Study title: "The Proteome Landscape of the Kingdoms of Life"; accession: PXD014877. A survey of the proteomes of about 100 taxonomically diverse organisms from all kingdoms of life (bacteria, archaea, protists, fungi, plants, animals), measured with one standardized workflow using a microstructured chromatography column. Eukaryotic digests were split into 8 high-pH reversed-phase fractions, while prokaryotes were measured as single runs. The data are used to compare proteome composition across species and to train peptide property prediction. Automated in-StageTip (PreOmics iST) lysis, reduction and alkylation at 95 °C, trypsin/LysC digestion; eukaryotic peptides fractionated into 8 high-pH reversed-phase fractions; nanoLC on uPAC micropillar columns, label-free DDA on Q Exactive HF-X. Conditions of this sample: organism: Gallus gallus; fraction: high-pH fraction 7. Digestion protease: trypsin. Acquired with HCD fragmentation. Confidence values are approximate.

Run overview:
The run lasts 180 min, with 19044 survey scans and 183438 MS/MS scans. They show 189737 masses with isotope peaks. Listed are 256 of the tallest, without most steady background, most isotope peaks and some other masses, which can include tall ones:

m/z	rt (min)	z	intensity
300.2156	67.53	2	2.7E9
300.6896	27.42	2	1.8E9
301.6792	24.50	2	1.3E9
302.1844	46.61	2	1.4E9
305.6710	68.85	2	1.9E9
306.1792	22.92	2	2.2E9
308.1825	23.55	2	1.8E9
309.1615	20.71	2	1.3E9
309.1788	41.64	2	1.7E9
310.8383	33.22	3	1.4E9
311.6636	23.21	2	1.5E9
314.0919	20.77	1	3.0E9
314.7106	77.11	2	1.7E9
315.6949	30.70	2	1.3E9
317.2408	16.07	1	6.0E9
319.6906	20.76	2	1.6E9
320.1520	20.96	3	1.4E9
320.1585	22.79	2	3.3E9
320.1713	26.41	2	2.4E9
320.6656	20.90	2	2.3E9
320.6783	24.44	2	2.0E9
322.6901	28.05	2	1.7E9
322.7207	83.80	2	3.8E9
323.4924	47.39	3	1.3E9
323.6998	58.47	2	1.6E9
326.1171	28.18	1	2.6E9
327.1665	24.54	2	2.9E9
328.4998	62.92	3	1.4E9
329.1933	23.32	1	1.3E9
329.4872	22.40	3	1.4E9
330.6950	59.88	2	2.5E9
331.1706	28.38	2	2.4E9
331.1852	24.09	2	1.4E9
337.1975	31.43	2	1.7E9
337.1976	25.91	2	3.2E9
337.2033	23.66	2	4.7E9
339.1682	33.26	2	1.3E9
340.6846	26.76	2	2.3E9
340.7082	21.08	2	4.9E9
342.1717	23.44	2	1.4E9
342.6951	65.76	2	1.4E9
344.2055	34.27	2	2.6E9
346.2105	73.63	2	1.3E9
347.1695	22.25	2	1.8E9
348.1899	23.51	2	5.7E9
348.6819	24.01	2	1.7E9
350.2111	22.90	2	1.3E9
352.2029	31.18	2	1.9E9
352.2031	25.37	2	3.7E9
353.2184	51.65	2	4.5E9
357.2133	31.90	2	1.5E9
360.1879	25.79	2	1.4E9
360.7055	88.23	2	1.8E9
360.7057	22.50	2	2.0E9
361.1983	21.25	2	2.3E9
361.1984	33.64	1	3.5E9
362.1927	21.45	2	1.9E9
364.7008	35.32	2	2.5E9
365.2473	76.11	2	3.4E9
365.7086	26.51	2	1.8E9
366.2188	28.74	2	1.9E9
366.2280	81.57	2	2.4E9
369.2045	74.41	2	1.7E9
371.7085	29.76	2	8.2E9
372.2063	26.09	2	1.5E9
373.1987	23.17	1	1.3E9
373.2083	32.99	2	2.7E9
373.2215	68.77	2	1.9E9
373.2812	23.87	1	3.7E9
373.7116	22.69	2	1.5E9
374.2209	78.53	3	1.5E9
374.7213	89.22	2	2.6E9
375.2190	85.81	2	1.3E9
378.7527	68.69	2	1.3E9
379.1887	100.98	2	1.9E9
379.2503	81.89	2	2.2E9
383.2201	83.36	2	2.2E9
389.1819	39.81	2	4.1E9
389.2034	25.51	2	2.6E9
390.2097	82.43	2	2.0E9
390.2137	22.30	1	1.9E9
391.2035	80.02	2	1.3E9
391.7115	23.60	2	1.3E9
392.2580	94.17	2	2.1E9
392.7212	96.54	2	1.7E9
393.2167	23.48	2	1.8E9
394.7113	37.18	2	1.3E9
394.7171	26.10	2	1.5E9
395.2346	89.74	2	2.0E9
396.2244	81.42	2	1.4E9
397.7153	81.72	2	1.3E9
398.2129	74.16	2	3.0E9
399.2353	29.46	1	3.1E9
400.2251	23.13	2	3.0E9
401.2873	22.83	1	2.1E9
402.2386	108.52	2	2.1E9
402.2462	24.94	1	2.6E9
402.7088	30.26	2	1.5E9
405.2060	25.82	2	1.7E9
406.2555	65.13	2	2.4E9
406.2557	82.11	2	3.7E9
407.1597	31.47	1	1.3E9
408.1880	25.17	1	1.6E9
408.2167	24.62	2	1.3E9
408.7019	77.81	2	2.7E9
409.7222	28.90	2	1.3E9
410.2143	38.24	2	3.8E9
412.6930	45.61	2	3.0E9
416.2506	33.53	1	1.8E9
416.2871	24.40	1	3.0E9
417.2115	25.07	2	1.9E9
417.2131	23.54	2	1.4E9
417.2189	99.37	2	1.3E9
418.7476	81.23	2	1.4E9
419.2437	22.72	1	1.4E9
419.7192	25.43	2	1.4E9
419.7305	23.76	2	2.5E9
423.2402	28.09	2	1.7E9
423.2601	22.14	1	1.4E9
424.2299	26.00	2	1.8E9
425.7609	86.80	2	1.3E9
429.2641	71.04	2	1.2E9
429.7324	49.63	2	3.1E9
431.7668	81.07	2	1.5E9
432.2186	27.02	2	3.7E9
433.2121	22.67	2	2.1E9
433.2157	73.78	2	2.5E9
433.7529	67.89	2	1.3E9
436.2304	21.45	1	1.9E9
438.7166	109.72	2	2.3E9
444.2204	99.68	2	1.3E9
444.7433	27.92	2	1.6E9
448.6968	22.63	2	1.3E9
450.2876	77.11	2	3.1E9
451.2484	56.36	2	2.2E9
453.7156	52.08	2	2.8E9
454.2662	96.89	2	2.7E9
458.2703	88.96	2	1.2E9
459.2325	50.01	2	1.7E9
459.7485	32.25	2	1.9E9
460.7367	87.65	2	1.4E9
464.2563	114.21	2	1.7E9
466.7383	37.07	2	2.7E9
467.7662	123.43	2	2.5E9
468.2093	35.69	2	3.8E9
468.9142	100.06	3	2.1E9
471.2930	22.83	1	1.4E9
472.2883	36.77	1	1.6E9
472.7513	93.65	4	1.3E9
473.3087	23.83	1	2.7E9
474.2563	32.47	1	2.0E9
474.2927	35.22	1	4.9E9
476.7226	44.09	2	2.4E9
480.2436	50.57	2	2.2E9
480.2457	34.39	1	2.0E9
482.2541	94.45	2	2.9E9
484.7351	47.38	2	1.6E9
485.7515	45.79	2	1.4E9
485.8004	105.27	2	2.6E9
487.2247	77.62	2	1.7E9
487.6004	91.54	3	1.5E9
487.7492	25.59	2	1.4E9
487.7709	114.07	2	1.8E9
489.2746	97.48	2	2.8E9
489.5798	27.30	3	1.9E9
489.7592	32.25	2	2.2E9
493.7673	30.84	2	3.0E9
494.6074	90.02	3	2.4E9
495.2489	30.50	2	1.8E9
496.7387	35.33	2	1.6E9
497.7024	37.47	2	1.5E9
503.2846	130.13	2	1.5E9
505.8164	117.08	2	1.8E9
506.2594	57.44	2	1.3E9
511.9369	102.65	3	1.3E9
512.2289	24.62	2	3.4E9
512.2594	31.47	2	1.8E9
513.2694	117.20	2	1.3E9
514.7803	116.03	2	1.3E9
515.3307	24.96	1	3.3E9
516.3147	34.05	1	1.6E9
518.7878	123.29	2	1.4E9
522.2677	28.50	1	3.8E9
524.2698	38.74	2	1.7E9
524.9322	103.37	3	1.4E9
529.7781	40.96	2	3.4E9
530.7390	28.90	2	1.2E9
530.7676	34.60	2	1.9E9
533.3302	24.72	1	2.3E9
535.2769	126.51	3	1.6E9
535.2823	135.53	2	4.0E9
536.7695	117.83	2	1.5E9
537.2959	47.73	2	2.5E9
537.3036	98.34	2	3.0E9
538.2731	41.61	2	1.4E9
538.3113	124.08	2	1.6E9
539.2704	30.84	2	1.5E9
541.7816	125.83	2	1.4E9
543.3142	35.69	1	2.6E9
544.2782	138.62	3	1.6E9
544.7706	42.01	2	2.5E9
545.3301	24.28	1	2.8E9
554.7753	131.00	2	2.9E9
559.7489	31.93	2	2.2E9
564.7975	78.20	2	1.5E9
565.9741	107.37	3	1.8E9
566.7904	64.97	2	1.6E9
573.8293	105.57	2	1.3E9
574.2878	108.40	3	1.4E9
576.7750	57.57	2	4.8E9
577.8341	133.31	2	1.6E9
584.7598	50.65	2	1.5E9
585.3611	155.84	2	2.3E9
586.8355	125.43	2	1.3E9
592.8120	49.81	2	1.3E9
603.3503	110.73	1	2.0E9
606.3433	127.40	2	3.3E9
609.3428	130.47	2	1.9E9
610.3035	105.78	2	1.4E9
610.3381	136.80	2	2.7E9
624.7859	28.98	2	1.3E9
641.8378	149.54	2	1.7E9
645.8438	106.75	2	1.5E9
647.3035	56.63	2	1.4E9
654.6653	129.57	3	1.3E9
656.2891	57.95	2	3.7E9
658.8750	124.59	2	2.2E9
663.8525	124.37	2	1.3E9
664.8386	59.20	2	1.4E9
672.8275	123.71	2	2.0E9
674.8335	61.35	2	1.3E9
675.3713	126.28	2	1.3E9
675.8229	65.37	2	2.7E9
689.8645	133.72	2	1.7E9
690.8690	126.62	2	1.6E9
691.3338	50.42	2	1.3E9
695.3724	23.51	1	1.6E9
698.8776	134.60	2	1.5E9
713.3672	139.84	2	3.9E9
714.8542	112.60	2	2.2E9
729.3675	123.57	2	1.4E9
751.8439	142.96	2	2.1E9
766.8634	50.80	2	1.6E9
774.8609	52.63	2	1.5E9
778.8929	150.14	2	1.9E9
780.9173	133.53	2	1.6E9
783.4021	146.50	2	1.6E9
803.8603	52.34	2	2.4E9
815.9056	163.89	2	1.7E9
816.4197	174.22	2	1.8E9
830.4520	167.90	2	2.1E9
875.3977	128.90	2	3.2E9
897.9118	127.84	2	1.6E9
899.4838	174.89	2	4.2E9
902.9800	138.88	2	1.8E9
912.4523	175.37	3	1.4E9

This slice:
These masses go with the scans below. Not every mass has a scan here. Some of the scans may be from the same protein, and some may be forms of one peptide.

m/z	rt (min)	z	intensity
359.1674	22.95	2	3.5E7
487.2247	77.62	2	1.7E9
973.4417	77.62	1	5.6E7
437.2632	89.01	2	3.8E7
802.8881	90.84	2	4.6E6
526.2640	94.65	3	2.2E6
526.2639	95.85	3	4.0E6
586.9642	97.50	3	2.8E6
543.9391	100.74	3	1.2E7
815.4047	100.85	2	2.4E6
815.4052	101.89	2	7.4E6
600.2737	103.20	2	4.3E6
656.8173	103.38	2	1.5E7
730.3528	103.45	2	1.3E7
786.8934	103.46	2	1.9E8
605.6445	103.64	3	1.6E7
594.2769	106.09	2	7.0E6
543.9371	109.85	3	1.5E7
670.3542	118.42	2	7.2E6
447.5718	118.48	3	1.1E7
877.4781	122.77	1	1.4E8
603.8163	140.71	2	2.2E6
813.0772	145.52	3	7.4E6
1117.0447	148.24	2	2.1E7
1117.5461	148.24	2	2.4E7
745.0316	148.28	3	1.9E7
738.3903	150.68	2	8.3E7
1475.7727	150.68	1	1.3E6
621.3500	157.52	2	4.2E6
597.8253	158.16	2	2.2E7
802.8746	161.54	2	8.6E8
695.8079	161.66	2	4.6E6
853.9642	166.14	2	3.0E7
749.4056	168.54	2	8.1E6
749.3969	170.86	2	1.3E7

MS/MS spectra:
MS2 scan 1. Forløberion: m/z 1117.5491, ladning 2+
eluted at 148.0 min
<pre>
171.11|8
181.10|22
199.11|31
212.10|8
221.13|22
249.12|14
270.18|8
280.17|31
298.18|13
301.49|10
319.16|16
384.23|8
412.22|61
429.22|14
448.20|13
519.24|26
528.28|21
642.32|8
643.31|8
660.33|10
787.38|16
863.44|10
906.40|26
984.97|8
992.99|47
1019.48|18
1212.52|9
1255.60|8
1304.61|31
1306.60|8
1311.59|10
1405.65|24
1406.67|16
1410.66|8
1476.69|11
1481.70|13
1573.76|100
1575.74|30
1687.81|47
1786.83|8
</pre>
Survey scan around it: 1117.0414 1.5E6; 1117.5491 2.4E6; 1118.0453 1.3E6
Annotation:
319.16,y_3 +GDK
448.20,y_4 +E
519.24,y_5 +A
906.40,y_8 +C(cam)QV
1019.48,y_9 +I
1304.61,y_12 +GEV
1405.65,y_13 +T
1476.69,y_14 +A
1573.76,y_15 +P
787.38,y_15++
1687.81,y_16 +N
992.99,y_19++ +PTV
249.12,b_2 +TF
660.33,b_6
429.22,b_4-H2O
528.28,b_5-H2O
642.32,b_6-H2O
643.31,b_6-NH3
221.13,a_2
171.11,internal VA
181.10,internal PT-H2O
199.11,internal PT
212.10,internal NP
280.17,internal PTV-H2O
298.18,internal PTV
412.22,internal PTVN
Assignment: TFPTVNPATGEVIC(cam)QVAEGDK isolated at M+1
Match confidence: almost certain

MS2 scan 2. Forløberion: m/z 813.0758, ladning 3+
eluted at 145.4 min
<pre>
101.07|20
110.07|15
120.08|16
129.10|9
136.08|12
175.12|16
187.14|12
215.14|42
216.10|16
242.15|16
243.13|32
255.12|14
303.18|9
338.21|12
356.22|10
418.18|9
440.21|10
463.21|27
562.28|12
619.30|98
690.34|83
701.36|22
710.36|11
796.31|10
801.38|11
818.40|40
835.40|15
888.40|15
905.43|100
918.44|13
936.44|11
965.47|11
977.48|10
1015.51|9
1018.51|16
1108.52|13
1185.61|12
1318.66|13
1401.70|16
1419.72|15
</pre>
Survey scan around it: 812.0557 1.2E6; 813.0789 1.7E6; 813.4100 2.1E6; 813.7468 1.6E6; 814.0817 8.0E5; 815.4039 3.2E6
Annotation:
175.12,y_1 +R
303.18,y_2 +Q
463.21,y_3 +C(cam)
562.28,y_4 +V
619.30,y_5 +G
690.34,y_6 +A
818.40,y_7 +Q
905.43,y_8 +S
1018.51,y_9 +L
977.48,y_18++
243.13,b_2 +EI
356.22,b_3 +L
1318.66,b_12
1419.72,b_13 +T
710.36,b_13++
888.40,y_8-NH3
338.21,b_3-H2O
701.36,b_6-NH3
1015.51,b_9-H2O
1401.70,b_13-H2O
215.14,a_2
216.10,internal SQ
242.15,internal LQ
101.07,immonium Q
110.07,immonium H
Assignment: EILQPHLSDLGDTLSQAGVC(cam)QR
Match confidence: almost certain

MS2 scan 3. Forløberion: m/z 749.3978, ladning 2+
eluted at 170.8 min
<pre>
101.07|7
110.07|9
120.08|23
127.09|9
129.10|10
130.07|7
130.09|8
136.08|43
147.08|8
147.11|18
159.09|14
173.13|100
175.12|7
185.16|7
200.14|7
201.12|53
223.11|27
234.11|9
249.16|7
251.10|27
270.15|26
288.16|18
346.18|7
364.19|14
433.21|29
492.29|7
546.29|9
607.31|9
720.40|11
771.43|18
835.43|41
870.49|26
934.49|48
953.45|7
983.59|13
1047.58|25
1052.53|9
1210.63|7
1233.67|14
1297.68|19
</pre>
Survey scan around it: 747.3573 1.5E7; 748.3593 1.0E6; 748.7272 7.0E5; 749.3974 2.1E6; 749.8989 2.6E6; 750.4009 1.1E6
Annotation:
147.11,y_1 +K
492.29,y_4 +M(ox)VV
607.31,y_5 +D
720.40,y_6 +L
835.43,y_7 +D
934.49,y_8 +V
1047.58,y_9 +L
1210.63,y_10 +Y
1297.68,y_11 +S
201.12,b_2 +SI
288.16,b_3 +S
129.10,y_1-H2O
130.09,y_1-NH3
771.43,y_7-CH4SO
870.49,y_8-CH4SO
983.59,y_9-CH4SO
1233.67,y_11-CH4SO
270.15,b_3-H2O
433.21,b_4-H2O
546.29,b_5-H2O
173.13,a_2
223.11,internal SY-CO
251.10,internal SY
346.18,internal M(ox)VV
364.19,internal ISY
136.08,immonium Y
Assignment: SISYLVDLDM(ox)VVK
Match confidence: almost certain

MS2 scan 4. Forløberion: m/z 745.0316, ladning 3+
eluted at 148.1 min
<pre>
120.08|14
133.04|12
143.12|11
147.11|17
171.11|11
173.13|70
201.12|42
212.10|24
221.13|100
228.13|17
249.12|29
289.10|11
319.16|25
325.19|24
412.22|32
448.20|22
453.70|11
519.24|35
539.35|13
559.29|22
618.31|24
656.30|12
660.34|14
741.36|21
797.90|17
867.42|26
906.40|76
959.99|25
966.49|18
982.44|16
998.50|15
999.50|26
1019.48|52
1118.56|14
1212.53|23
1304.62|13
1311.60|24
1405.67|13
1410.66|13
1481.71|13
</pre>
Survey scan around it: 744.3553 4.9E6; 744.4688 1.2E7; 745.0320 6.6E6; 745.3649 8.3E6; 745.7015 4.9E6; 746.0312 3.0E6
Annotation:
147.11,y_1 +K
319.16,y_3 +GD
448.20,y_4 +E
519.24,y_5 +A
618.31,y_6 +V
906.40,y_8 +C(cam)Q
453.70,y_8++
1019.48,y_9 +I
1118.56,y_10 +V
1304.62,y_12 +GE
1405.67,y_13 +T
249.12,b_2 +TF
660.34,b_6
221.13,a_2
143.12,internal VA-CO
171.11,internal VA
212.10,internal NP
228.13,internal QV
289.10,internal C(cam)Q
120.08,immonium F
133.04,immonium C(cam)
Assignment: TFPTVNPATGEVIC(cam)QVAEGDK
Match confidence: almost certain
Another precursor seems to contribute: SLNPNLLAVVTESTDTHHER (3+, m/z 745.05): b_2 201.12, b_4 412.22, y_8 982.44, y_10 1212.53, y_11 1311.60, y_12 1410.66, y_13 1481.71

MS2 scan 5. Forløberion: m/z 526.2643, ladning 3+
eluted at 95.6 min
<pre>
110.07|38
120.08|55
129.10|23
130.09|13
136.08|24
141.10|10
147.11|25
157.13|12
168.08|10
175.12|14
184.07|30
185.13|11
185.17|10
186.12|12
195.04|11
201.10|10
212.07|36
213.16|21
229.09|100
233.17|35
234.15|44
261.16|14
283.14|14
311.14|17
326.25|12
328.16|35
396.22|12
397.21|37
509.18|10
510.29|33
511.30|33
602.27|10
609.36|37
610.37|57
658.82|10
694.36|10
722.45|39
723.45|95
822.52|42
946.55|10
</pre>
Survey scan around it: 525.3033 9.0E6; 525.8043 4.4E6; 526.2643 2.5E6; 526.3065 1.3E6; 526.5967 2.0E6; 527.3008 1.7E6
Annotation:
147.11,y_1 +K
234.15,y_2 +S
602.27,y_10++
658.82,y_11++ +I
261.16,b_2 +IF
129.10,y_1-H2O
130.09,y_1-NH3
233.17,a_2
110.07,immonium H
120.08,immonium F
Assignment: IFINNEW(kyn)HDAVSK
Match confidence: less likely
Alternative assignments: LFINNEW(kyn)HDAVSK - less likely

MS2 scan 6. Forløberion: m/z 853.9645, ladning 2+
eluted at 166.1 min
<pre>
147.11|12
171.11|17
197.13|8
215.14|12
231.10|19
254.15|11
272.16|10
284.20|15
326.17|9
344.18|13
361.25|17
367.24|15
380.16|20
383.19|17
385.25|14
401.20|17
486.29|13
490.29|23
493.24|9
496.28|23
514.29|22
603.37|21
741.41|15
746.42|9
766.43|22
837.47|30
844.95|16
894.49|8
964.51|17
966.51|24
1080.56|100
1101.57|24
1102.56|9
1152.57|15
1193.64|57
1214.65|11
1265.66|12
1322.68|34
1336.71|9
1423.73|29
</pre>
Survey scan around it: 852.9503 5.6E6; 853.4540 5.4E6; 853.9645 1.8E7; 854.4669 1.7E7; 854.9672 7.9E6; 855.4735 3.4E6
Annotation:
147.11,y_1 +K
361.25,y_3 +TL
490.29,y_4 +E
603.37,y_5 +I
766.43,y_6 +Y
837.47,y_7 +A
966.51,y_8 +E
1080.56,y_9 +N
1193.64,y_10 +I
1322.68,y_11 +E
1423.73,y_12 +T
171.11,b_2 +LG
284.20,b_3 +L
385.25,b_4 +T
514.29,b_5 +E
741.41,b_7 +IN
367.24,b_4-H2O
496.28,b_5-H2O
486.29,a_5
197.13,internal LT-H2O
215.14,internal LT
231.10,internal TE
254.15,internal GLT-H2O
272.16,internal GLT
326.17,internal LTE-H2O
344.18,internal LTE
401.20,internal GLTE
Assignment: LGLTEINEAYIETLK
Match confidence: almost certain

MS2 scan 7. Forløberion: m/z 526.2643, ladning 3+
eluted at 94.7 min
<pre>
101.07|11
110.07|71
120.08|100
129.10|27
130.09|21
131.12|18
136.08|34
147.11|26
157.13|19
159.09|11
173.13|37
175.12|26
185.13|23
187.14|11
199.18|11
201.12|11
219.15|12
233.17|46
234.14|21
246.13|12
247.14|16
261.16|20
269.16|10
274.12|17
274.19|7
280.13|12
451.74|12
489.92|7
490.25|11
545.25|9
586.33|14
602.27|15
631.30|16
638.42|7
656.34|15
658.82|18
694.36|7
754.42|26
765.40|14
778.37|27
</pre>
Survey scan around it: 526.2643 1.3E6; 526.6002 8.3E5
Annotation:
147.11,y_1 +K
234.14,y_2 +S
656.34,y_6
545.25,y_9++ +NEW(kyn)
602.27,y_10++ +N
658.82,y_11++ +I
261.16,b_2 +IF
129.10,y_1-H2O
130.09,y_1-NH3
233.17,a_2
110.07,immonium H
120.08,immonium F
159.09,immonium W
Assignment: IFINNEW(kyn)HDAVSK
Match confidence: more likely than not
Alternative assignments: LFINNEW(kyn)HDAVSK - less likely

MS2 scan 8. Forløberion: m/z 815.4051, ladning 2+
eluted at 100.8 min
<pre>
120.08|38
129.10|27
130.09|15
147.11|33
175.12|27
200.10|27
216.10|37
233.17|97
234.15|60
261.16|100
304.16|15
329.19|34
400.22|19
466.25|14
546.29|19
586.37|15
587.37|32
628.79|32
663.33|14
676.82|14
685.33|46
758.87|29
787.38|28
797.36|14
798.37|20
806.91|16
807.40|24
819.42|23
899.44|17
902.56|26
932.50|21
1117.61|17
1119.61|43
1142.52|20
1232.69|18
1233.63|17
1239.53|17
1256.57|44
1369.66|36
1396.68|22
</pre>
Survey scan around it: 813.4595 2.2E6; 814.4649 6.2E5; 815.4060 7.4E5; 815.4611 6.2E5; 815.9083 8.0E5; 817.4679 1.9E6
Annotation:
147.11,y_1 +K
234.15,y_2 +S
899.44,y_7
1142.52,y_9 +NE
1256.57,y_10 +N
628.79,y_10++
1369.66,y_11 +I
685.33,y_11++
758.87,y_12++ +F
261.16,b_2 +IF
1396.68,b_11
129.10,y_1-H2O
130.09,y_1-NH3
1239.53,y_10-NH3
676.82,y_11-NH3++
233.17,a_2
120.08,immonium F
Assignment: IFINNEWH(cam)DAVSK
Match confidence: about even
Alternative assignments: LFINNEWH(cam)DAVSK - less likely

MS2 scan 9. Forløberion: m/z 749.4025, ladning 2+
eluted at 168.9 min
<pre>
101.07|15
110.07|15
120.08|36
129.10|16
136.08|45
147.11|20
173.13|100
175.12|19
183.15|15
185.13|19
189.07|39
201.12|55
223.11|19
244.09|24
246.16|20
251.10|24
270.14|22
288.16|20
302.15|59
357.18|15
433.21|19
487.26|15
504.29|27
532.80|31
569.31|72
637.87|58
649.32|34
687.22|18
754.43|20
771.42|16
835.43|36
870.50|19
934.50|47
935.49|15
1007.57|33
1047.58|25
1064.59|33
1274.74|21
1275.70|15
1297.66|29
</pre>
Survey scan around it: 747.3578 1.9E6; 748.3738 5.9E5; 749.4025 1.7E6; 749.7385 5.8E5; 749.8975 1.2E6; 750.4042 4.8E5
The same precursor as scan 3, but 2 min earlier. Recurring here: scan 3's b_2, b_3, y_1, y_7, y_8 and y_9.
Annotation:
147.11,y_1 +K
835.43,y_7
934.50,y_8 +V
1047.58,y_9 +L
201.12,b_2 +SI
288.16,b_3 +S
129.10,y_1-H2O
771.42,y_7-CH4SO
870.50,y_8-CH4SO
270.14,b_3-H2O
433.21,b_4-H2O
173.13,a_2
136.08,immonium Y
Assignment: SISYLVDLDM(ox)VVK
Match confidence: highly likely

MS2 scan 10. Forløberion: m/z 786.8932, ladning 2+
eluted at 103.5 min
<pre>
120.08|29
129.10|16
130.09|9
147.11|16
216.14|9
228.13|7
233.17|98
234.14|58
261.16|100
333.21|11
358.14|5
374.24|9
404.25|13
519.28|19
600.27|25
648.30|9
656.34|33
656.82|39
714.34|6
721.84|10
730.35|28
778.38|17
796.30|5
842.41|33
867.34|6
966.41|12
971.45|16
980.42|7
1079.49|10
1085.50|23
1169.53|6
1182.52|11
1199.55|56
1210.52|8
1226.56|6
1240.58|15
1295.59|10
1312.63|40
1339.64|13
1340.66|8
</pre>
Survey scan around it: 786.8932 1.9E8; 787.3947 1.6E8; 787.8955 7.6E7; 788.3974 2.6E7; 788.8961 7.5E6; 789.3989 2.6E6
Annotation:
147.11,y_1 +K
234.14,y_2 +S
333.21,y_3 +V
404.25,y_4 +A
519.28,y_5 +D
656.34,y_6 +H
842.41,y_7 +W
971.45,y_8 +E
1085.50,y_9 +N
1199.55,y_10 +N
600.27,y_10++
1312.63,y_11 +I
656.82,y_11++
730.35,y_12++ +F
261.16,b_2 +IF
374.24,b_3 +I
1169.53,b_9
1240.58,b_10 +A
1339.64,b_11 +V
129.10,y_1-H2O
130.09,y_1-NH3
216.14,y_2-H2O
1182.52,y_10-NH3
1295.59,y_11-NH3
648.30,y_11-NH3++
721.84,y_12-NH3++
714.34,b_6-NH3
233.17,a_2
778.38,parent-NH3++
228.13,internal IN
358.14,internal NNE
120.08,immonium F
Assignment: IFINNEWHDAVSK
Match confidence: almost certain

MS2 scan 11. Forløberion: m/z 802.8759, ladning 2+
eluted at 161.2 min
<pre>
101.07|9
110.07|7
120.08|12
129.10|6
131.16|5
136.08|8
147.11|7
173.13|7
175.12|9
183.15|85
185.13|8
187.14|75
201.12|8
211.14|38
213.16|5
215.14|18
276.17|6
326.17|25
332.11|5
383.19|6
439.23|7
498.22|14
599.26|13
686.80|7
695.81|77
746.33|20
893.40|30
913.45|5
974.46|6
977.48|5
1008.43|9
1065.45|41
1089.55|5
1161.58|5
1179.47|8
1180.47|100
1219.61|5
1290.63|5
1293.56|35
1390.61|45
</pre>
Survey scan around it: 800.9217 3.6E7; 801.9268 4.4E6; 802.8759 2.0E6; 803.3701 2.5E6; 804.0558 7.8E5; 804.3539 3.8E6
Annotation:
175.12,y_1 +R
276.17,y_2 +T
439.23,y_3 +Y
599.26,y_4 +C(cam)
746.33,y_5 +F
893.40,y_6 +F
1008.43,y_7 +D
1065.45,y_8 +G
1180.47,y_9 +D
1293.56,y_10 +L
1390.61,y_11 +P
695.81,y_11++
215.14,b_2 +TI
686.80,y_11-H2O++
187.14,a_2
183.15,internal IP-CO
211.14,internal IP
326.17,internal PLD
383.19,internal PLDG
498.22,internal PLDGD
120.08,immonium F
136.08,immonium Y
Assignment: TIPLDGDFFC(cam)YTR
Match confidence: almost certain

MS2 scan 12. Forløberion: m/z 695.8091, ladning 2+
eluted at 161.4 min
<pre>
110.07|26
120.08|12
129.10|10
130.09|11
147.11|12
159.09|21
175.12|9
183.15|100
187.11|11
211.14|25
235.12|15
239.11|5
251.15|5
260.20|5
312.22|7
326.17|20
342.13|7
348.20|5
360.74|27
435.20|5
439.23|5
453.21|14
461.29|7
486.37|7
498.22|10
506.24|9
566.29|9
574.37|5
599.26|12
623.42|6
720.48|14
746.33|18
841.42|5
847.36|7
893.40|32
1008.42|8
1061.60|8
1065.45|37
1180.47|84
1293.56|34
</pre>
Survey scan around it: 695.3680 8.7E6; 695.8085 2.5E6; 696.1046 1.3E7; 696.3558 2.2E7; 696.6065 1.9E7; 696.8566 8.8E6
Relative to scan 11, this peptide measures about 214.13 Da lighter. Recurring here: scan 11's y_3, y_4, y_5, y_6, y_7, y_8, y_9 and y_10.
Annotation:
175.12,y_1 +R
439.23,y_3 +YT
599.26,y_4 +C(cam)
746.33,y_5 +F
893.40,y_6 +F
1008.42,y_7 +D
1065.45,y_8 +G
1180.47,y_9 +D
1293.56,y_10 +L
211.14,b_2 +PL
326.17,b_3 +D
498.22,b_5 +GD
183.15,a_2
120.08,immonium F
Assignment: PLDGDFFC(cam)YTR
Match confidence: almost certain

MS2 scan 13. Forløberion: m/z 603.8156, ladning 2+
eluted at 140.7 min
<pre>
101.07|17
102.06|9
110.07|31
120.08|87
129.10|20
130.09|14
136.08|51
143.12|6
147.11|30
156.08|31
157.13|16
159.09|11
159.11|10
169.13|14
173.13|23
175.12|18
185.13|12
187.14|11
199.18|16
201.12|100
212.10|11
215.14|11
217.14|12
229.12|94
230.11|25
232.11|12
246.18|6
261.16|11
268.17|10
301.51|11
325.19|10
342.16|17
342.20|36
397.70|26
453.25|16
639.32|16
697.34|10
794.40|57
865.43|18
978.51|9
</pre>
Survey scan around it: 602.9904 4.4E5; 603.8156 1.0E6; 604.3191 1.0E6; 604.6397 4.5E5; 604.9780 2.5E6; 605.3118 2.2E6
Annotation:
156.08,y_1 +H
342.16,y_2 +W
697.34,y_5 +NLQ
794.40,y_6 +P
397.70,y_6++
865.43,y_7 +A
978.51,y_8 +L
229.12,b_2 +DI
342.20,b_3 +L
201.12,a_2
157.13,internal LA-CO
185.13,internal LA
212.10,internal PN
325.19,internal PNL
453.25,internal PNLQ
639.32,internal PNLQW
101.07,immonium Q
110.07,immonium H
159.09,immonium W
Assignment: DILAPNLQWH
Match confidence: almost certain

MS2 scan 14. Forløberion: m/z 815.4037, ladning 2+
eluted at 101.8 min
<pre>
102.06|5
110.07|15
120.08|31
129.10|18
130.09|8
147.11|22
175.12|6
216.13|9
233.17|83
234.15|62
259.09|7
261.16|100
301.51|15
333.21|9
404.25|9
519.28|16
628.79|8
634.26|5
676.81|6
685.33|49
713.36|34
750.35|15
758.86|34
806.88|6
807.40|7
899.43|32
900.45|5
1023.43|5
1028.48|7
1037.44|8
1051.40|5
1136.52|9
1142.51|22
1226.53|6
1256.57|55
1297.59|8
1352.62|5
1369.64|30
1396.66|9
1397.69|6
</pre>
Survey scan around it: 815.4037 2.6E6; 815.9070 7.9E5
Compared with scan 10, the neutral mass is about 57.02 Da heavier. Recurring here: that scan's b_2, y_1, y_2, y_3, y_4 and y_5. Shifted by that mass: that scan's b_10 to 1297.59, b_11 to 1396.66, y_6 to 713.36, y_7 to 899.43, y_8 to 1028.48.
Annotation:
147.11,y_1 +K
234.15,y_2 +S
333.21,y_3 +V
404.25,y_4 +A
519.28,y_5 +D
713.36,y_6 +H(cam)
899.43,y_7 +W
1028.48,y_8 +E
1142.51,y_9 +N
1256.57,y_10 +N
628.79,y_10++
1369.64,y_11 +I
685.33,y_11++
758.86,y_12++ +F
261.16,b_2 +IF
1297.59,b_10
1396.66,b_11 +V
129.10,y_1-H2O
130.09,y_1-NH3
216.13,y_2-H2O
1352.62,y_11-NH3
676.81,y_11-NH3++
750.35,y_12-NH3++
233.17,a_2
806.88,parent-NH3++
102.06,immonium E
110.07,immonium H
120.08,immonium F
Assignment: IFINNEWH(cam)DAVSK
Match confidence: about even
Alternative assignments: LFINNEWH(cam)DAVSK - less likely

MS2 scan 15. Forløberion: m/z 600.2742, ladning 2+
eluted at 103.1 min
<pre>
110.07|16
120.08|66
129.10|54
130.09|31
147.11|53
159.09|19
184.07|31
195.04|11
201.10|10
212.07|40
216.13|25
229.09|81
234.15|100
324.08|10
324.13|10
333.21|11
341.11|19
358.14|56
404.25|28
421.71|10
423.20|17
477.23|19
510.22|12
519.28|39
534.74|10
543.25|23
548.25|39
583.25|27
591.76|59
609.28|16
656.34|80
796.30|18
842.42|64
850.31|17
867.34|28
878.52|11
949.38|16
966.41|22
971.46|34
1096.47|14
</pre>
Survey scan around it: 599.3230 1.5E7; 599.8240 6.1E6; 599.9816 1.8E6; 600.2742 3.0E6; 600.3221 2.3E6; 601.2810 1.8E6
Relative to scan 10, this peptide measures about 373.24 Da lighter. Recurring here: scan 10's y_1, y_2, y_3, y_4, y_5, y_6, y_7 and y_8. Moved by the same mass: that scan's b_9 to 796.30 (b_6 here), b_10 to 867.34 (b_7 here), b_11 to 966.41 (b_8 here).
Annotation:
147.11,y_1 +K
234.15,y_2 +S
333.21,y_3 +V
404.25,y_4 +A
519.28,y_5 +D
656.34,y_6 +H
842.42,y_7 +W
421.71,y_7++
971.46,y_8 +E
543.25,y_9++ +N
229.09,b_2 +NN
358.14,b_3 +E
796.30,b_6 +WHD
867.34,b_7 +A
966.41,b_8 +V
129.10,y_1-H2O
130.09,y_1-NH3
216.13,y_2-H2O
477.23,y_8-H2O++
534.74,y_9-NH3++
212.07,b_2-NH3
341.11,b_3-NH3
850.31,b_7-NH3
949.38,b_8-NH3
201.10,a_2
591.76,parent-NH3++
324.13,internal HDA
423.20,internal HDAV
110.07,immonium H
159.09,immonium W
Assignment: NNEWHDAVSK
Match confidence: almost certain

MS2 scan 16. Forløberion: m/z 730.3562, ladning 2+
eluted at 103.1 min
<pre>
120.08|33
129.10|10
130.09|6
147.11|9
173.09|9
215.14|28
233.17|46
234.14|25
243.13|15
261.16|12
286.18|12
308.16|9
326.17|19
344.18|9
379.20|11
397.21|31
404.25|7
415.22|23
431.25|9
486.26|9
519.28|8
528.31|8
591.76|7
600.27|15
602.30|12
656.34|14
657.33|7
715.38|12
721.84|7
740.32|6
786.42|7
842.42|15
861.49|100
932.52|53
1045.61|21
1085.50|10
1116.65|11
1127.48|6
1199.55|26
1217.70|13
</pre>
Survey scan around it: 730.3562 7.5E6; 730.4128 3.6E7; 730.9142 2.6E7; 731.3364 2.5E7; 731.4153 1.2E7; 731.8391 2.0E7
Relative to scan 10, this peptide measures about 113.07 Da lighter. The two peak together, so the shorter may have broken off the longer in the ion source. The peaks in common include that scan's y_2, y_4, y_5, y_6, y_7, y_9, y_10 and y_10++. Shifted by that mass: that scan's b_10 to 1127.48 (b_9 here).
Annotation:
147.11,y_1 +K
234.14,y_2 +S
404.25,y_4 +AV
519.28,y_5 +D
656.34,y_6 +H
842.42,y_7 +W
1085.50,y_9 +NE
1199.55,y_10 +N
600.27,y_10++
261.16,b_2 +FI
1127.48,b_9
129.10,y_1-H2O
130.09,y_1-NH3
591.76,y_10-NH3++
233.17,a_2
721.84,parent-NH3++
120.08,immonium F
Assignment: FINNEWHDAVSK
Match confidence: highly likely

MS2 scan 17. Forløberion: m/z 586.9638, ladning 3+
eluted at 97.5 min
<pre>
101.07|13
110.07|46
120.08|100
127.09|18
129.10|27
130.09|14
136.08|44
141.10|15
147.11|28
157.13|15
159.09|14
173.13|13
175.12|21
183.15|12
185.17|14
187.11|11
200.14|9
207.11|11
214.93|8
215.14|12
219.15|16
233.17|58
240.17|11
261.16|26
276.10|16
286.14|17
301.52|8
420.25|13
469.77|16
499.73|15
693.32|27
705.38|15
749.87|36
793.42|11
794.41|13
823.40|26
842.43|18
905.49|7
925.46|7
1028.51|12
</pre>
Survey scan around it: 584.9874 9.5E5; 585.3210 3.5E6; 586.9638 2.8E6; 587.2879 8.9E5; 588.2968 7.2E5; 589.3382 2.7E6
Compared with scan 10, this peptide measures about 186.10 Da heavier. Recurring here: scan 10's b_2 and y_1. Moved by the same mass, divided by the ion's charge: scan 10's y_2 to 420.25 (y_3 here), y_5 to 705.38 (y_6 here), y_6 to 842.43 (y_7 here), y_7 to 1028.51 (y_8 here), y_10++ to 693.32 (y_11++ here).
Annotation:
147.11,y_1 +K
420.25,y_3 +SK(cm)
705.38,y_6 +DAV
842.43,y_7 +H
1028.51,y_8 +W
693.32,y_11++ +NNE
749.87,y_12++ +I
823.40,y_13++ +F
261.16,b_2 +IF
129.10,y_1-H2O
130.09,y_1-NH3
233.17,a_2
187.11,internal VS
286.14,internal DAV
110.07,immonium H
120.08,immonium F
159.09,immonium W
Assignment: IFINNEWHDAVSK(cm)K
Match confidence: about even
Alternative assignments: LFINNEWHDAVSK(cm)K - less likely

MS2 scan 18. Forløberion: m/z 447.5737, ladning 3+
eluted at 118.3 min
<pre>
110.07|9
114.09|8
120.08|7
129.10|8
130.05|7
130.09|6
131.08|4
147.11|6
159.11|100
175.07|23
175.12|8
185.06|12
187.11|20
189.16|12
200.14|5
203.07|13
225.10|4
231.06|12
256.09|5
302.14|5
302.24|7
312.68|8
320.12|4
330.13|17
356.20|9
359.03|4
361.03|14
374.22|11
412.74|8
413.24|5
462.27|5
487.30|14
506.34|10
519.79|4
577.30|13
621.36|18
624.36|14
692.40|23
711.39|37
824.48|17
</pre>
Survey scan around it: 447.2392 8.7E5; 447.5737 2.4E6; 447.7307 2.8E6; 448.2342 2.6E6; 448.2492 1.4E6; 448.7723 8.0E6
Annotation:
175.12,y_1 +R
374.22,y_3 +AQ
487.30,y_4 +L
624.36,y_5 +H
312.68,y_5++
711.39,y_6 +S
356.20,y_6++
824.48,y_7 +L
412.74,y_7++
462.27,y_8++ +V
519.79,y_9++ +D
577.30,y_10++ +D
187.11,b_2 +SV
302.14,b_3 +D
159.11,a_2
203.07,internal DD-CO
225.10,internal SH
231.06,internal DD
330.13,internal VDD
110.07,immonium H
Assignment: SVDDVLSHLAQR isolated at M+1
Match confidence: almost certain

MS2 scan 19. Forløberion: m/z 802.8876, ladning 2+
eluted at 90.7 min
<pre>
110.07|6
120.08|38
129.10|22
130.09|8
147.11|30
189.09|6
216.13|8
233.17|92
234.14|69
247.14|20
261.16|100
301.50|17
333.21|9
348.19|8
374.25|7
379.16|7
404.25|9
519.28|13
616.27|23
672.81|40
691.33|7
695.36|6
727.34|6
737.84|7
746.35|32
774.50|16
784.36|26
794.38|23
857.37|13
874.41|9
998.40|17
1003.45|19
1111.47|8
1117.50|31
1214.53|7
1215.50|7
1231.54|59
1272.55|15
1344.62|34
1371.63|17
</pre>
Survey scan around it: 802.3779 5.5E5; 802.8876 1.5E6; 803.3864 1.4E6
Compared with scan 10, this peptide measures about 31.99 Da heavier. Recurring here: scan 10's b_2, b_3, y_1, y_2, y_3, y_4 and y_5. Moved by the same mass: that scan's b_10 to 1272.55, b_11 to 1371.63, y_7 to 874.41, y_8 to 1003.45, y_9 to 1117.50.
Annotation:
147.11,y_1 +K
234.14,y_2 +S
333.21,y_3 +V
404.25,y_4 +A
519.28,y_5 +D
874.41,y_7 +W(diox)H
1003.45,y_8 +E
1117.50,y_9 +N
1231.54,y_10 +N
616.27,y_10++
1344.62,y_11 +I
672.81,y_11++
746.35,y_12++ +F
261.16,b_2 +IF
374.25,b_3 +I
1272.55,b_10
1371.63,b_11 +V
129.10,y_1-H2O
130.09,y_1-NH3
216.13,y_2-H2O
857.37,y_7-NH3
1214.53,y_10-NH3
737.84,y_12-NH3++
233.17,a_2
794.38,parent-NH3++
110.07,immonium H
120.08,immonium F
Assignment: IFINNEW(diox)HDAVSK
Match confidence: more likely than not
Alternative assignments: LFINNEW(diox)HDAVSK - less likely

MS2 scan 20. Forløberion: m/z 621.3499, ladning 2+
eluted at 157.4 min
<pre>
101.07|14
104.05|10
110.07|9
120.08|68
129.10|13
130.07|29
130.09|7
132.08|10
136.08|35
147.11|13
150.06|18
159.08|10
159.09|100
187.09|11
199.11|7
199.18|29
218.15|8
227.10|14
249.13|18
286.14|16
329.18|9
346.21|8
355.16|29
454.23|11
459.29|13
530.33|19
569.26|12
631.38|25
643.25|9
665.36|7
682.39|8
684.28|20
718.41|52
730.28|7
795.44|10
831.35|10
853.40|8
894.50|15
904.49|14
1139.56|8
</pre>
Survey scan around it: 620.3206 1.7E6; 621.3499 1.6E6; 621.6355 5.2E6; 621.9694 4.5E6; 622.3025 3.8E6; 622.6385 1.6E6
Annotation:
150.06,y_1 +M
249.13,y_2 +V
795.44,b_9
894.50,b_10 +V
104.05,immonium M
Assignment: LGPALATGNVVVM
Match confidence: highly likely

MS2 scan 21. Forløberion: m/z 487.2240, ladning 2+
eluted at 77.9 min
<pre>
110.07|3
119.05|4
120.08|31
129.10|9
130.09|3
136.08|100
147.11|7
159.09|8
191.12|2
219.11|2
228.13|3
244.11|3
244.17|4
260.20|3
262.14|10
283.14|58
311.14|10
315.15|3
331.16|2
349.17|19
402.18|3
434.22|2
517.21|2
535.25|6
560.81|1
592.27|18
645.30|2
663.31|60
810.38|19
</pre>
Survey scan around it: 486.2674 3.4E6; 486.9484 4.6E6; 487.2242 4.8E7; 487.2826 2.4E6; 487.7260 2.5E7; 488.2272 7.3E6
Annotation:
147.11,y_1 +K
262.14,y_2 +D
349.17,y_3 +S
535.25,y_4 +W
592.27,y_5 +G
663.31,y_6 +A
810.38,y_7 +F
311.14,b_2 +YF
129.10,y_1-H2O
130.09,y_1-NH3
331.16,y_3-H2O
645.30,y_6-H2O
283.14,a_2
191.12,internal FA-CO
219.11,internal FA
244.11,internal GW
315.15,internal AGW
402.18,internal AGWS
120.08,immonium F
136.08,immonium Y
159.09,immonium W
Assignment: YFAGWSDK
Match confidence: almost certain

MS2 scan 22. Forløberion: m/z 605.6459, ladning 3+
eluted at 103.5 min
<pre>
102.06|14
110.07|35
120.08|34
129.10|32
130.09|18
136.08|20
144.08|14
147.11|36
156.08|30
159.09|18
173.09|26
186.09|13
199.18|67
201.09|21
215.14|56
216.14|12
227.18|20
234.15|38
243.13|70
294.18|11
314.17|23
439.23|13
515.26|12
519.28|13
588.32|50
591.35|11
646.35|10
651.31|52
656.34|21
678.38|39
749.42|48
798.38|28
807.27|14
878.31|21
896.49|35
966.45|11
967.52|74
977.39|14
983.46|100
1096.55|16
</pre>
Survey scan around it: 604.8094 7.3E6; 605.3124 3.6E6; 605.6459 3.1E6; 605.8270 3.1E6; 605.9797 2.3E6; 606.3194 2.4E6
Against scan 10, this peptide measures about 242.14 Da heavier. Shared peaks include scan 10's y_1, y_2, y_5 and y_6.
Annotation:
147.11,y_1 +K
234.15,y_2 +S
519.28,y_5 +DAV
656.34,y_6 +H
129.10,y_1-H2O
130.09,y_1-NH3
216.14,y_2-H2O
102.06,immonium E
110.07,immonium H
120.08,immonium F
159.09,immonium W
Assignment: NKIFINNEWHDAVSK
Match confidence: about even
Alternative assignments: NKLFINNEWHDAVSK - less likely

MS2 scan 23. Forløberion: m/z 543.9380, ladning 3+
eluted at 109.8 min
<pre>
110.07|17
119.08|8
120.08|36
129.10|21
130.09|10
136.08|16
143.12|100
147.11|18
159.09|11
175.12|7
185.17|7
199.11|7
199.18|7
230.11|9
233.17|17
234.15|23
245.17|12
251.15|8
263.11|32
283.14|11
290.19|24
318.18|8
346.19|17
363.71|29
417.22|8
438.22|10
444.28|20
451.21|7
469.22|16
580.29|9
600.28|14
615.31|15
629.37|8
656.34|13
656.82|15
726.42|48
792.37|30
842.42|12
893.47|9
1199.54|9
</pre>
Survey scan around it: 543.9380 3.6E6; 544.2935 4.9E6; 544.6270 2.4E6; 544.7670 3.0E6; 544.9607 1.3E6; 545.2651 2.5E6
Compared with scan 10, the neutral mass is about 57.02 Da heavier. The peaks in common include that scan's y_1, y_2, y_6, y_7, y_10, y_10++ and y_11++. Moved by the same mass: that scan's b_2 to 318.18.
Annotation:
147.11,y_1 +K
234.15,y_2 +S
656.34,y_6
842.42,y_7 +W
1199.54,y_10 +NNE
600.28,y_10++
656.82,y_11++ +I
318.18,b_2 +(cam)-IF
129.10,y_1-H2O
130.09,y_1-NH3
143.12,a_1
290.19,a_2
110.07,immonium H
120.08,immonium F
159.09,immonium W
Assignment: (cam)-IFINNEWHDAVSK
Match confidence: about even
Alternative assignments: (cam)-LFINNEWHDAVSK - less likely

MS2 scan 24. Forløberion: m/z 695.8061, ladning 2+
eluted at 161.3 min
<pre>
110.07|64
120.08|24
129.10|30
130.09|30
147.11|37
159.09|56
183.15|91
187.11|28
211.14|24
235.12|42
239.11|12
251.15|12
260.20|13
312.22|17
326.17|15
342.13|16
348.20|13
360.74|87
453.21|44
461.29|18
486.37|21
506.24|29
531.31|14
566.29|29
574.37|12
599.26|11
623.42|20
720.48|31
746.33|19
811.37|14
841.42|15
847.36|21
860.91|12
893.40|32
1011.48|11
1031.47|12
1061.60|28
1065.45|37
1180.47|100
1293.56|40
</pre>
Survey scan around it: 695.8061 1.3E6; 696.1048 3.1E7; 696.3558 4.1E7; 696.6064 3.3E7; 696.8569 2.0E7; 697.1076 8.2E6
Same precursor as scan 12 and at about the same time. Shared peaks include scan 12's b_2, b_3, y_4, y_5, y_6, y_8, y_9 and y_10.
Annotation:
599.26,y_4
746.33,y_5 +F
893.40,y_6 +F
1065.45,y_8 +GD
1180.47,y_9 +D
1293.56,y_10 +L
211.14,b_2 +PL
326.17,b_3 +D
183.15,a_2
120.08,immonium F
Assignment: PLDGDFFC(cam)YTR
Match confidence: almost certain

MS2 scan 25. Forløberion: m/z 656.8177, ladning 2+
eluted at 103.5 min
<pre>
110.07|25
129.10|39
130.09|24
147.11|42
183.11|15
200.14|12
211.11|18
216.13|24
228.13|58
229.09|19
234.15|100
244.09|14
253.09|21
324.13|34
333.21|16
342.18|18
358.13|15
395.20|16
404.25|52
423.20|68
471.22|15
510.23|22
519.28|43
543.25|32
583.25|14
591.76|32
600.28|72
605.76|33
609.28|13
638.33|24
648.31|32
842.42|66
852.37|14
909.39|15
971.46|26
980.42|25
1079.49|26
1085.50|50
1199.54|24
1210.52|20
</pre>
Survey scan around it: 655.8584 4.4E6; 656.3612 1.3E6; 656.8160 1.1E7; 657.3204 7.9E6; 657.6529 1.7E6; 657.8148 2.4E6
Against scan 15, this peptide measures about 113.09 Da heavier. Recurring here: that scan's y_1, y_2, y_3, y_4, y_5, y_7, y_8 and y_9++. Shifted by that mass: that scan's b_2 to 342.18 (b_3 here), b_3 to 471.22 (b_4 here), b_6 to 909.39 (b_7 here), b_7 to 980.42 (b_8 here), b_8 to 1079.49 (b_9 here).
Annotation:
147.11,y_1 +K
234.15,y_2 +S
333.21,y_3 +V
404.25,y_4 +A
519.28,y_5 +D
842.42,y_7 +WH
971.46,y_8 +E
1085.50,y_9 +N
543.25,y_9++
1199.54,y_10 +N
600.28,y_10++
228.13,b_2 +IN
342.18,b_3 +N
471.22,b_4 +E
909.39,b_7 +WHD
980.42,b_8 +A
1079.49,b_9 +V
129.10,y_1-H2O
130.09,y_1-NH3
216.13,y_2-H2O
638.33,y_6-H2O
591.76,y_10-NH3++
211.11,b_2-NH3
200.14,a_2
648.31,parent-NH3++
229.09,internal NN
244.09,internal NE
253.09,internal HD
324.13,internal HDA
358.13,internal NNE
423.20,internal HDAV
110.07,immonium H
Assignment: INNEWHDAVSK
Match confidence: almost certain

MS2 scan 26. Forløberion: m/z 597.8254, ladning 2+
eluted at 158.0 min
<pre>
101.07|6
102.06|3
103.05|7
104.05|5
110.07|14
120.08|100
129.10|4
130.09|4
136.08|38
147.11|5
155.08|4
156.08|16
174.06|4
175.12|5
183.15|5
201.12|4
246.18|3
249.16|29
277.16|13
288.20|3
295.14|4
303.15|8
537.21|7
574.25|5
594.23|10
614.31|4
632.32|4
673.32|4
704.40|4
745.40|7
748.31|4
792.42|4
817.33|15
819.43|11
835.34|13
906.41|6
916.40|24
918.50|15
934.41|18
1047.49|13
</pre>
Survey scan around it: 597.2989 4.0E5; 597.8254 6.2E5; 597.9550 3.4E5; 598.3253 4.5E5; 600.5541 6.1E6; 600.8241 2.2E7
Annotation:
147.11,y_1 +K
246.18,y_2 +V
704.40,y_6
819.43,y_7 +D
918.50,y_8 +V
277.16,b_2 +YL
129.10,y_1-H2O
130.09,y_1-NH3
249.16,a_2
104.05,immonium M
136.08,immonium Y
Assignment: YLVDLDMVVK
Match confidence: almost certain

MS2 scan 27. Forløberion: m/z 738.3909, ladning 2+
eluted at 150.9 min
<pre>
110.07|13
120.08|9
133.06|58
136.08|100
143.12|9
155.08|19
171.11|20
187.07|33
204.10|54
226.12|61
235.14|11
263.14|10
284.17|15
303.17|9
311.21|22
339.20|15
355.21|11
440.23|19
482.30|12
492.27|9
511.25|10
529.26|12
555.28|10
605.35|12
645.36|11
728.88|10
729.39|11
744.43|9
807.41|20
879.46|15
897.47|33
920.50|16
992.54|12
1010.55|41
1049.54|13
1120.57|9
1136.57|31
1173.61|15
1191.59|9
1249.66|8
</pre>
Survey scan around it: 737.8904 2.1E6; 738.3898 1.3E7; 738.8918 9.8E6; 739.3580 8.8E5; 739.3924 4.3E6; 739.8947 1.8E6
Annotation:
133.06,y_1 +N
204.10,y_2 +A
303.17,y_3 +V
171.11,b_2 +VA
529.26,b_5 +EQT
897.47,b_9
1010.55,b_10 +L
1173.61,b_11 +Y
187.07,y_2-NH3
511.25,b_5-H2O
879.46,b_9-H2O
992.54,b_10-H2O
143.12,a_2
729.39,parent-H2O++
235.14,internal YV-CO
263.14,internal YV
482.30,internal PLSAL
645.36,internal PLSALY
136.08,immonium Y
Assignment: VAEQTPLSALYVAN
Match confidence: almost certain

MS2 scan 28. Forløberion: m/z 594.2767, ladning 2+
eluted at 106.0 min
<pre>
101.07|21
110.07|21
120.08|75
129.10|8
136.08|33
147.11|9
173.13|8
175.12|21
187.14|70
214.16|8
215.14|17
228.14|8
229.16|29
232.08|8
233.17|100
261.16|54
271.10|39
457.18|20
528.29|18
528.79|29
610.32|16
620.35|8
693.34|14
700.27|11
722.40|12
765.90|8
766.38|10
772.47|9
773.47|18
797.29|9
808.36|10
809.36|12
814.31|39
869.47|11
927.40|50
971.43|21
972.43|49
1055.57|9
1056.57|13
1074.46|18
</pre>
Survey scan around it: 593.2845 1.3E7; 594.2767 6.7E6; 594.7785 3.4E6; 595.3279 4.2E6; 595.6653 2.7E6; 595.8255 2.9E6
Against scan 10, the neutral mass is about 385.23 Da lighter. The peaks in common include scan 10's b_2. Moved by the same mass: scan 10's y_6 to 271.10 (y_2 here), y_7 to 457.18 (y_3 here), y_9 to 700.27 (y_5 here), y_10 to 814.31 (y_6 here), y_11 to 927.40 (y_7 here).
Annotation:
271.10,y_2 +HD
457.18,y_3 +W
700.27,y_5 +NE
814.31,y_6 +N
927.40,y_7 +I
1074.46,y_8 +F
261.16,b_2 +IF
797.29,y_6-NH3
233.17,a_2
228.14,internal IN
110.07,immonium H
120.08,immonium F
Assignment: IFINNEWHD
Match confidence: more likely than not
Alternative assignments: LFINNEWHD - less likely

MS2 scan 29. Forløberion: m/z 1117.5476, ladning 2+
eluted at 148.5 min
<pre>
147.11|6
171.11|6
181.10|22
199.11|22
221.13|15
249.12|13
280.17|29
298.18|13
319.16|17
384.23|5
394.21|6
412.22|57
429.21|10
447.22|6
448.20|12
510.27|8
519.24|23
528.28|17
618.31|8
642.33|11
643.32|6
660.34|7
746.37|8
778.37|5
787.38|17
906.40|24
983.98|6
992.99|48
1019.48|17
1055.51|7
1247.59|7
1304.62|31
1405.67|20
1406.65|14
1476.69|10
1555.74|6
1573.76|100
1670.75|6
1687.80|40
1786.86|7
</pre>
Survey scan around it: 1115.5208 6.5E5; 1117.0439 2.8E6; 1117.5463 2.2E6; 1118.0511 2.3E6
Annotation:
147.11,y_1 +K
319.16,y_3 +GD
448.20,y_4 +E
519.24,y_5 +A
618.31,y_6 +V
746.37,y_7 +Q
906.40,y_8 +C(cam)
1019.48,y_9 +I
1247.59,y_11 +EV
1304.62,y_12 +G
1405.67,y_13 +T
1476.69,y_14 +A
1573.76,y_15 +P
787.38,y_15++
1687.80,y_16 +N
1786.86,y_17 +V
992.99,y_19++ +PT
249.12,b_2 +TF
447.22,b_4 +PT
660.34,b_6 +VN
1555.74,y_15-H2O
778.37,y_15-H2O++
983.98,y_19-H2O++
429.21,b_4-H2O
528.28,b_5-H2O
642.33,b_6-H2O
643.32,b_6-NH3
221.13,a_2
171.11,internal VA
181.10,internal PT-H2O
199.11,internal PT
280.17,internal PTV-H2O
298.18,internal PTV
412.22,internal PTVN
Assignment: TFPTVNPATGEVIC(cam)QVAEGDK isolated at M+1
Match confidence: almost certain

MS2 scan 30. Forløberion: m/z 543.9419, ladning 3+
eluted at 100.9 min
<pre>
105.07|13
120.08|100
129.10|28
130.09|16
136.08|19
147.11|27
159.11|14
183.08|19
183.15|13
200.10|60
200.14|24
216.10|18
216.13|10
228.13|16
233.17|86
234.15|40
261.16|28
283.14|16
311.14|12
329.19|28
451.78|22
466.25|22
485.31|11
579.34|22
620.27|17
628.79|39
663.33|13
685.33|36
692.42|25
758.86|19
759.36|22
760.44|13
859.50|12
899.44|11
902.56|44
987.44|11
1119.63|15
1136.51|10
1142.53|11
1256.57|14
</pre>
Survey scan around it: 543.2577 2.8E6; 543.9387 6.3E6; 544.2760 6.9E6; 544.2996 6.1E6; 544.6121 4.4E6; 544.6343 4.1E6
Annotation:
147.11,y_1 +K
234.15,y_2 +S
899.44,y_7
1142.53,y_9 +NE
1256.57,y_10 +N
628.79,y_10++
685.33,y_11++ +I
758.86,y_12++ +F
261.16,b_2 +IF
129.10,y_1-H2O
130.09,y_1-NH3
216.13,y_2-H2O
620.27,y_10-NH3++
233.17,a_2
200.14,internal IN-CO
228.13,internal IN
120.08,immonium F
759.36,y_12++ M+1
Assignment: IFINNEWH(cam)DAVSK
Match confidence: less likely
Alternative assignments: LFINNEWH(cam)DAVSK - less likely

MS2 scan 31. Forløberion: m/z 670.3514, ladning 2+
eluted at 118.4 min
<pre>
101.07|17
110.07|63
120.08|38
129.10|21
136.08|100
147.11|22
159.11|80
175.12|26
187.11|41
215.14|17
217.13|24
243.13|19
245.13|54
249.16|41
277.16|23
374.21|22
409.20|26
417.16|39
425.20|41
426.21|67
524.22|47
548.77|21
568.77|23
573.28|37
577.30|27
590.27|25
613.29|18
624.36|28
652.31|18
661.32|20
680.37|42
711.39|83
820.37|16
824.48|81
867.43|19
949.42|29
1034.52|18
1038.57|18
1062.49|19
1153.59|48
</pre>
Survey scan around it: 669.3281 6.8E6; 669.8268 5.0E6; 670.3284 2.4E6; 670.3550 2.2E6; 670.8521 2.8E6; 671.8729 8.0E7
Annotation:
175.12,y_1 +R
374.21,y_3 +AQ
624.36,y_5 +HL
711.39,y_6 +S
824.48,y_7 +L
1038.57,y_9 +DV
1153.59,y_10 +D
577.30,y_10++
187.11,b_2 +SV
417.16,b_4 +DD
159.11,a_2
101.07,immonium Q
110.07,immonium H
Assignment: SVDDVLSHLAQR
Match confidence: almost certain

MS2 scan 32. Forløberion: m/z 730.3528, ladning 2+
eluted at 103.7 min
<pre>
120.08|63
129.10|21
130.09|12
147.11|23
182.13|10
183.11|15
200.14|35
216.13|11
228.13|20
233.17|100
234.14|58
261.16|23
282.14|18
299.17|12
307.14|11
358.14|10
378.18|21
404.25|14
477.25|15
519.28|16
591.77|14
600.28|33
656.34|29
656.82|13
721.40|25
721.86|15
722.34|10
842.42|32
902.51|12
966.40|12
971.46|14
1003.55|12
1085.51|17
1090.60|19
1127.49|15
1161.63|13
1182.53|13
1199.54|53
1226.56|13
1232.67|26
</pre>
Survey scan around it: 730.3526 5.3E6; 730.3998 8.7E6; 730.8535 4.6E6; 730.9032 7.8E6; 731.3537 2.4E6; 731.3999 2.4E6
The same precursor as scan 16. Shared peaks include scan 16's y_2, y_4, y_5, y_6, y_7, y_9, y_10 and y_10++.
Annotation:
147.11,y_1 +K
234.14,y_2 +S
404.25,y_4 +AV
519.28,y_5 +D
656.34,y_6 +H
842.42,y_7 +W
971.46,y_8 +E
1085.51,y_9 +N
1199.54,y_10 +N
600.28,y_10++
656.82,y_11++ +I
261.16,b_2 +FI
1127.49,b_9
1226.56,b_10 +V
129.10,y_1-H2O
130.09,y_1-NH3
216.13,y_2-H2O
591.77,y_10-NH3++
233.17,a_2
200.14,internal IN-CO
228.13,internal IN
358.14,internal NNE
120.08,immonium F
Assignment: FINNEWHDAVSK
Match confidence: almost certain

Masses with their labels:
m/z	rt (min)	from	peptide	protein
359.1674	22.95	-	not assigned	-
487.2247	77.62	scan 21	YFAGWSDK	ALDH2
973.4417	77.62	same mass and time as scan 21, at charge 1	YFAGWSDK	ALDH2
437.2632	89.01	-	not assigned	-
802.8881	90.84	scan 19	IFINNEW(diox)HDAVSK (I or L uncertain)	ALDH2 (or a close relative)
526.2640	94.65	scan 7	IFINNEW(kyn)HDAVSK (I or L uncertain)	ALDH2 (or a close relative)
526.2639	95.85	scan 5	IFINNEW(kyn)HDAVSK (only a guess)	ALDH2 (or a close relative), if the peptide is right
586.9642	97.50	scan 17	IFINNEWHDAVSK(cm)K (uncertain)	ALDH2 (or a close relative), if the peptide is right
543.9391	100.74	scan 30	IFINNEWH(cam)DAVSK (only a guess)	ALDH2 (or a close relative), if the peptide is right
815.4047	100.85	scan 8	IFINNEWH(cam)DAVSK (uncertain)	ALDH2 (or a close relative), if the peptide is right
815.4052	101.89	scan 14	IFINNEWH(cam)DAVSK (uncertain)	ALDH2 (or a close relative), if the peptide is right
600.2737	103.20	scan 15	NNEWHDAVSK	ALDH2 (or a close relative)
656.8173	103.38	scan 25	INNEWHDAVSK	ALDH2 (or a close relative)
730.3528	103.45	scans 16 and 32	FINNEWHDAVSK	ALDH2 (or a close relative)
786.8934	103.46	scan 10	IFINNEWHDAVSK	ALDH2 (or a close relative)
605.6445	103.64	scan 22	NKIFINNEWHDAVSK (I or L uncertain)	ALDH2
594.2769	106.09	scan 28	IFINNEWHD (I or L uncertain)	ALDH2 (or a close relative)
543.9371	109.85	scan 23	(cam)-IFINNEWHDAVSK (uncertain)	ALDH2 (or a close relative), if the peptide is right
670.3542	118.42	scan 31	SVDDVLSHLAQR	DNAAF5
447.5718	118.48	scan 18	SVDDVLSHLAQR isolated at M+1	DNAAF5
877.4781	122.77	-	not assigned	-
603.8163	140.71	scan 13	DILAPNLQWH	DNAAF5
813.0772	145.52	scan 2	EILQPHLSDLGDTLSQAGVC(cam)QR	DNAAF5
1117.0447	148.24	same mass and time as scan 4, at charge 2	TFPTVNPATGEVIC(cam)QVAEGDK	ALDH2
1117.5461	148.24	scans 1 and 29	TFPTVNPATGEVIC(cam)QVAEGDK isolated at M+1	ALDH2
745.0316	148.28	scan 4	TFPTVNPATGEVIC(cam)QVAEGDK	ALDH2
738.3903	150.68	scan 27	VAEQTPLSALYVAN	ALDH2
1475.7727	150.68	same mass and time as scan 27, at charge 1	VAEQTPLSALYVAN	ALDH2
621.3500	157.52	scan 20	LGPALATGNVVVM	ALDH2
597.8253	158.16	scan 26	YLVDLDMVVK	ALDH2
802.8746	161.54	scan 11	TIPLDGDFFC(cam)YTR	ALDH2
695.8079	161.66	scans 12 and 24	PLDGDFFC(cam)YTR	ALDH2
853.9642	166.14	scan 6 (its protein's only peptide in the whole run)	LGLTEINEAYIETLK	ATG4B (rests on one peptide)
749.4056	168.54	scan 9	SISYLVDLDM(ox)VVK	ALDH2
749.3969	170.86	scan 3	SISYLVDLDM(ox)VVK	ALDH2

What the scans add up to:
- Scans 1, 3, 4, 7, 9, 10, 11, 12, 15, 16, 19, 20, 21, 22, 24, 25, 26, 27, 28, 29 and 32: 14 peptides of aldehyde dehydrogenase (NAD(+)) (ALDH2, A0A8V1ABW8). These scans cover residues 105-119, 121-141, 200-212, 216-223, 228-240, 264-276 and 278-291 of its 585 residues. 5 of the peptides could also come from a close relative. Scans 5, 8, 14, 17, 23 and 30 may belong here too.
- Scans 2, 13, 18 and 31: 3 peptides of Dynein axonemal assembly factor 5 (DNAAF5, A0A8V0ZGV1). These scans cover residues 221-232, 444-465 and 634-643 of its 833 residues.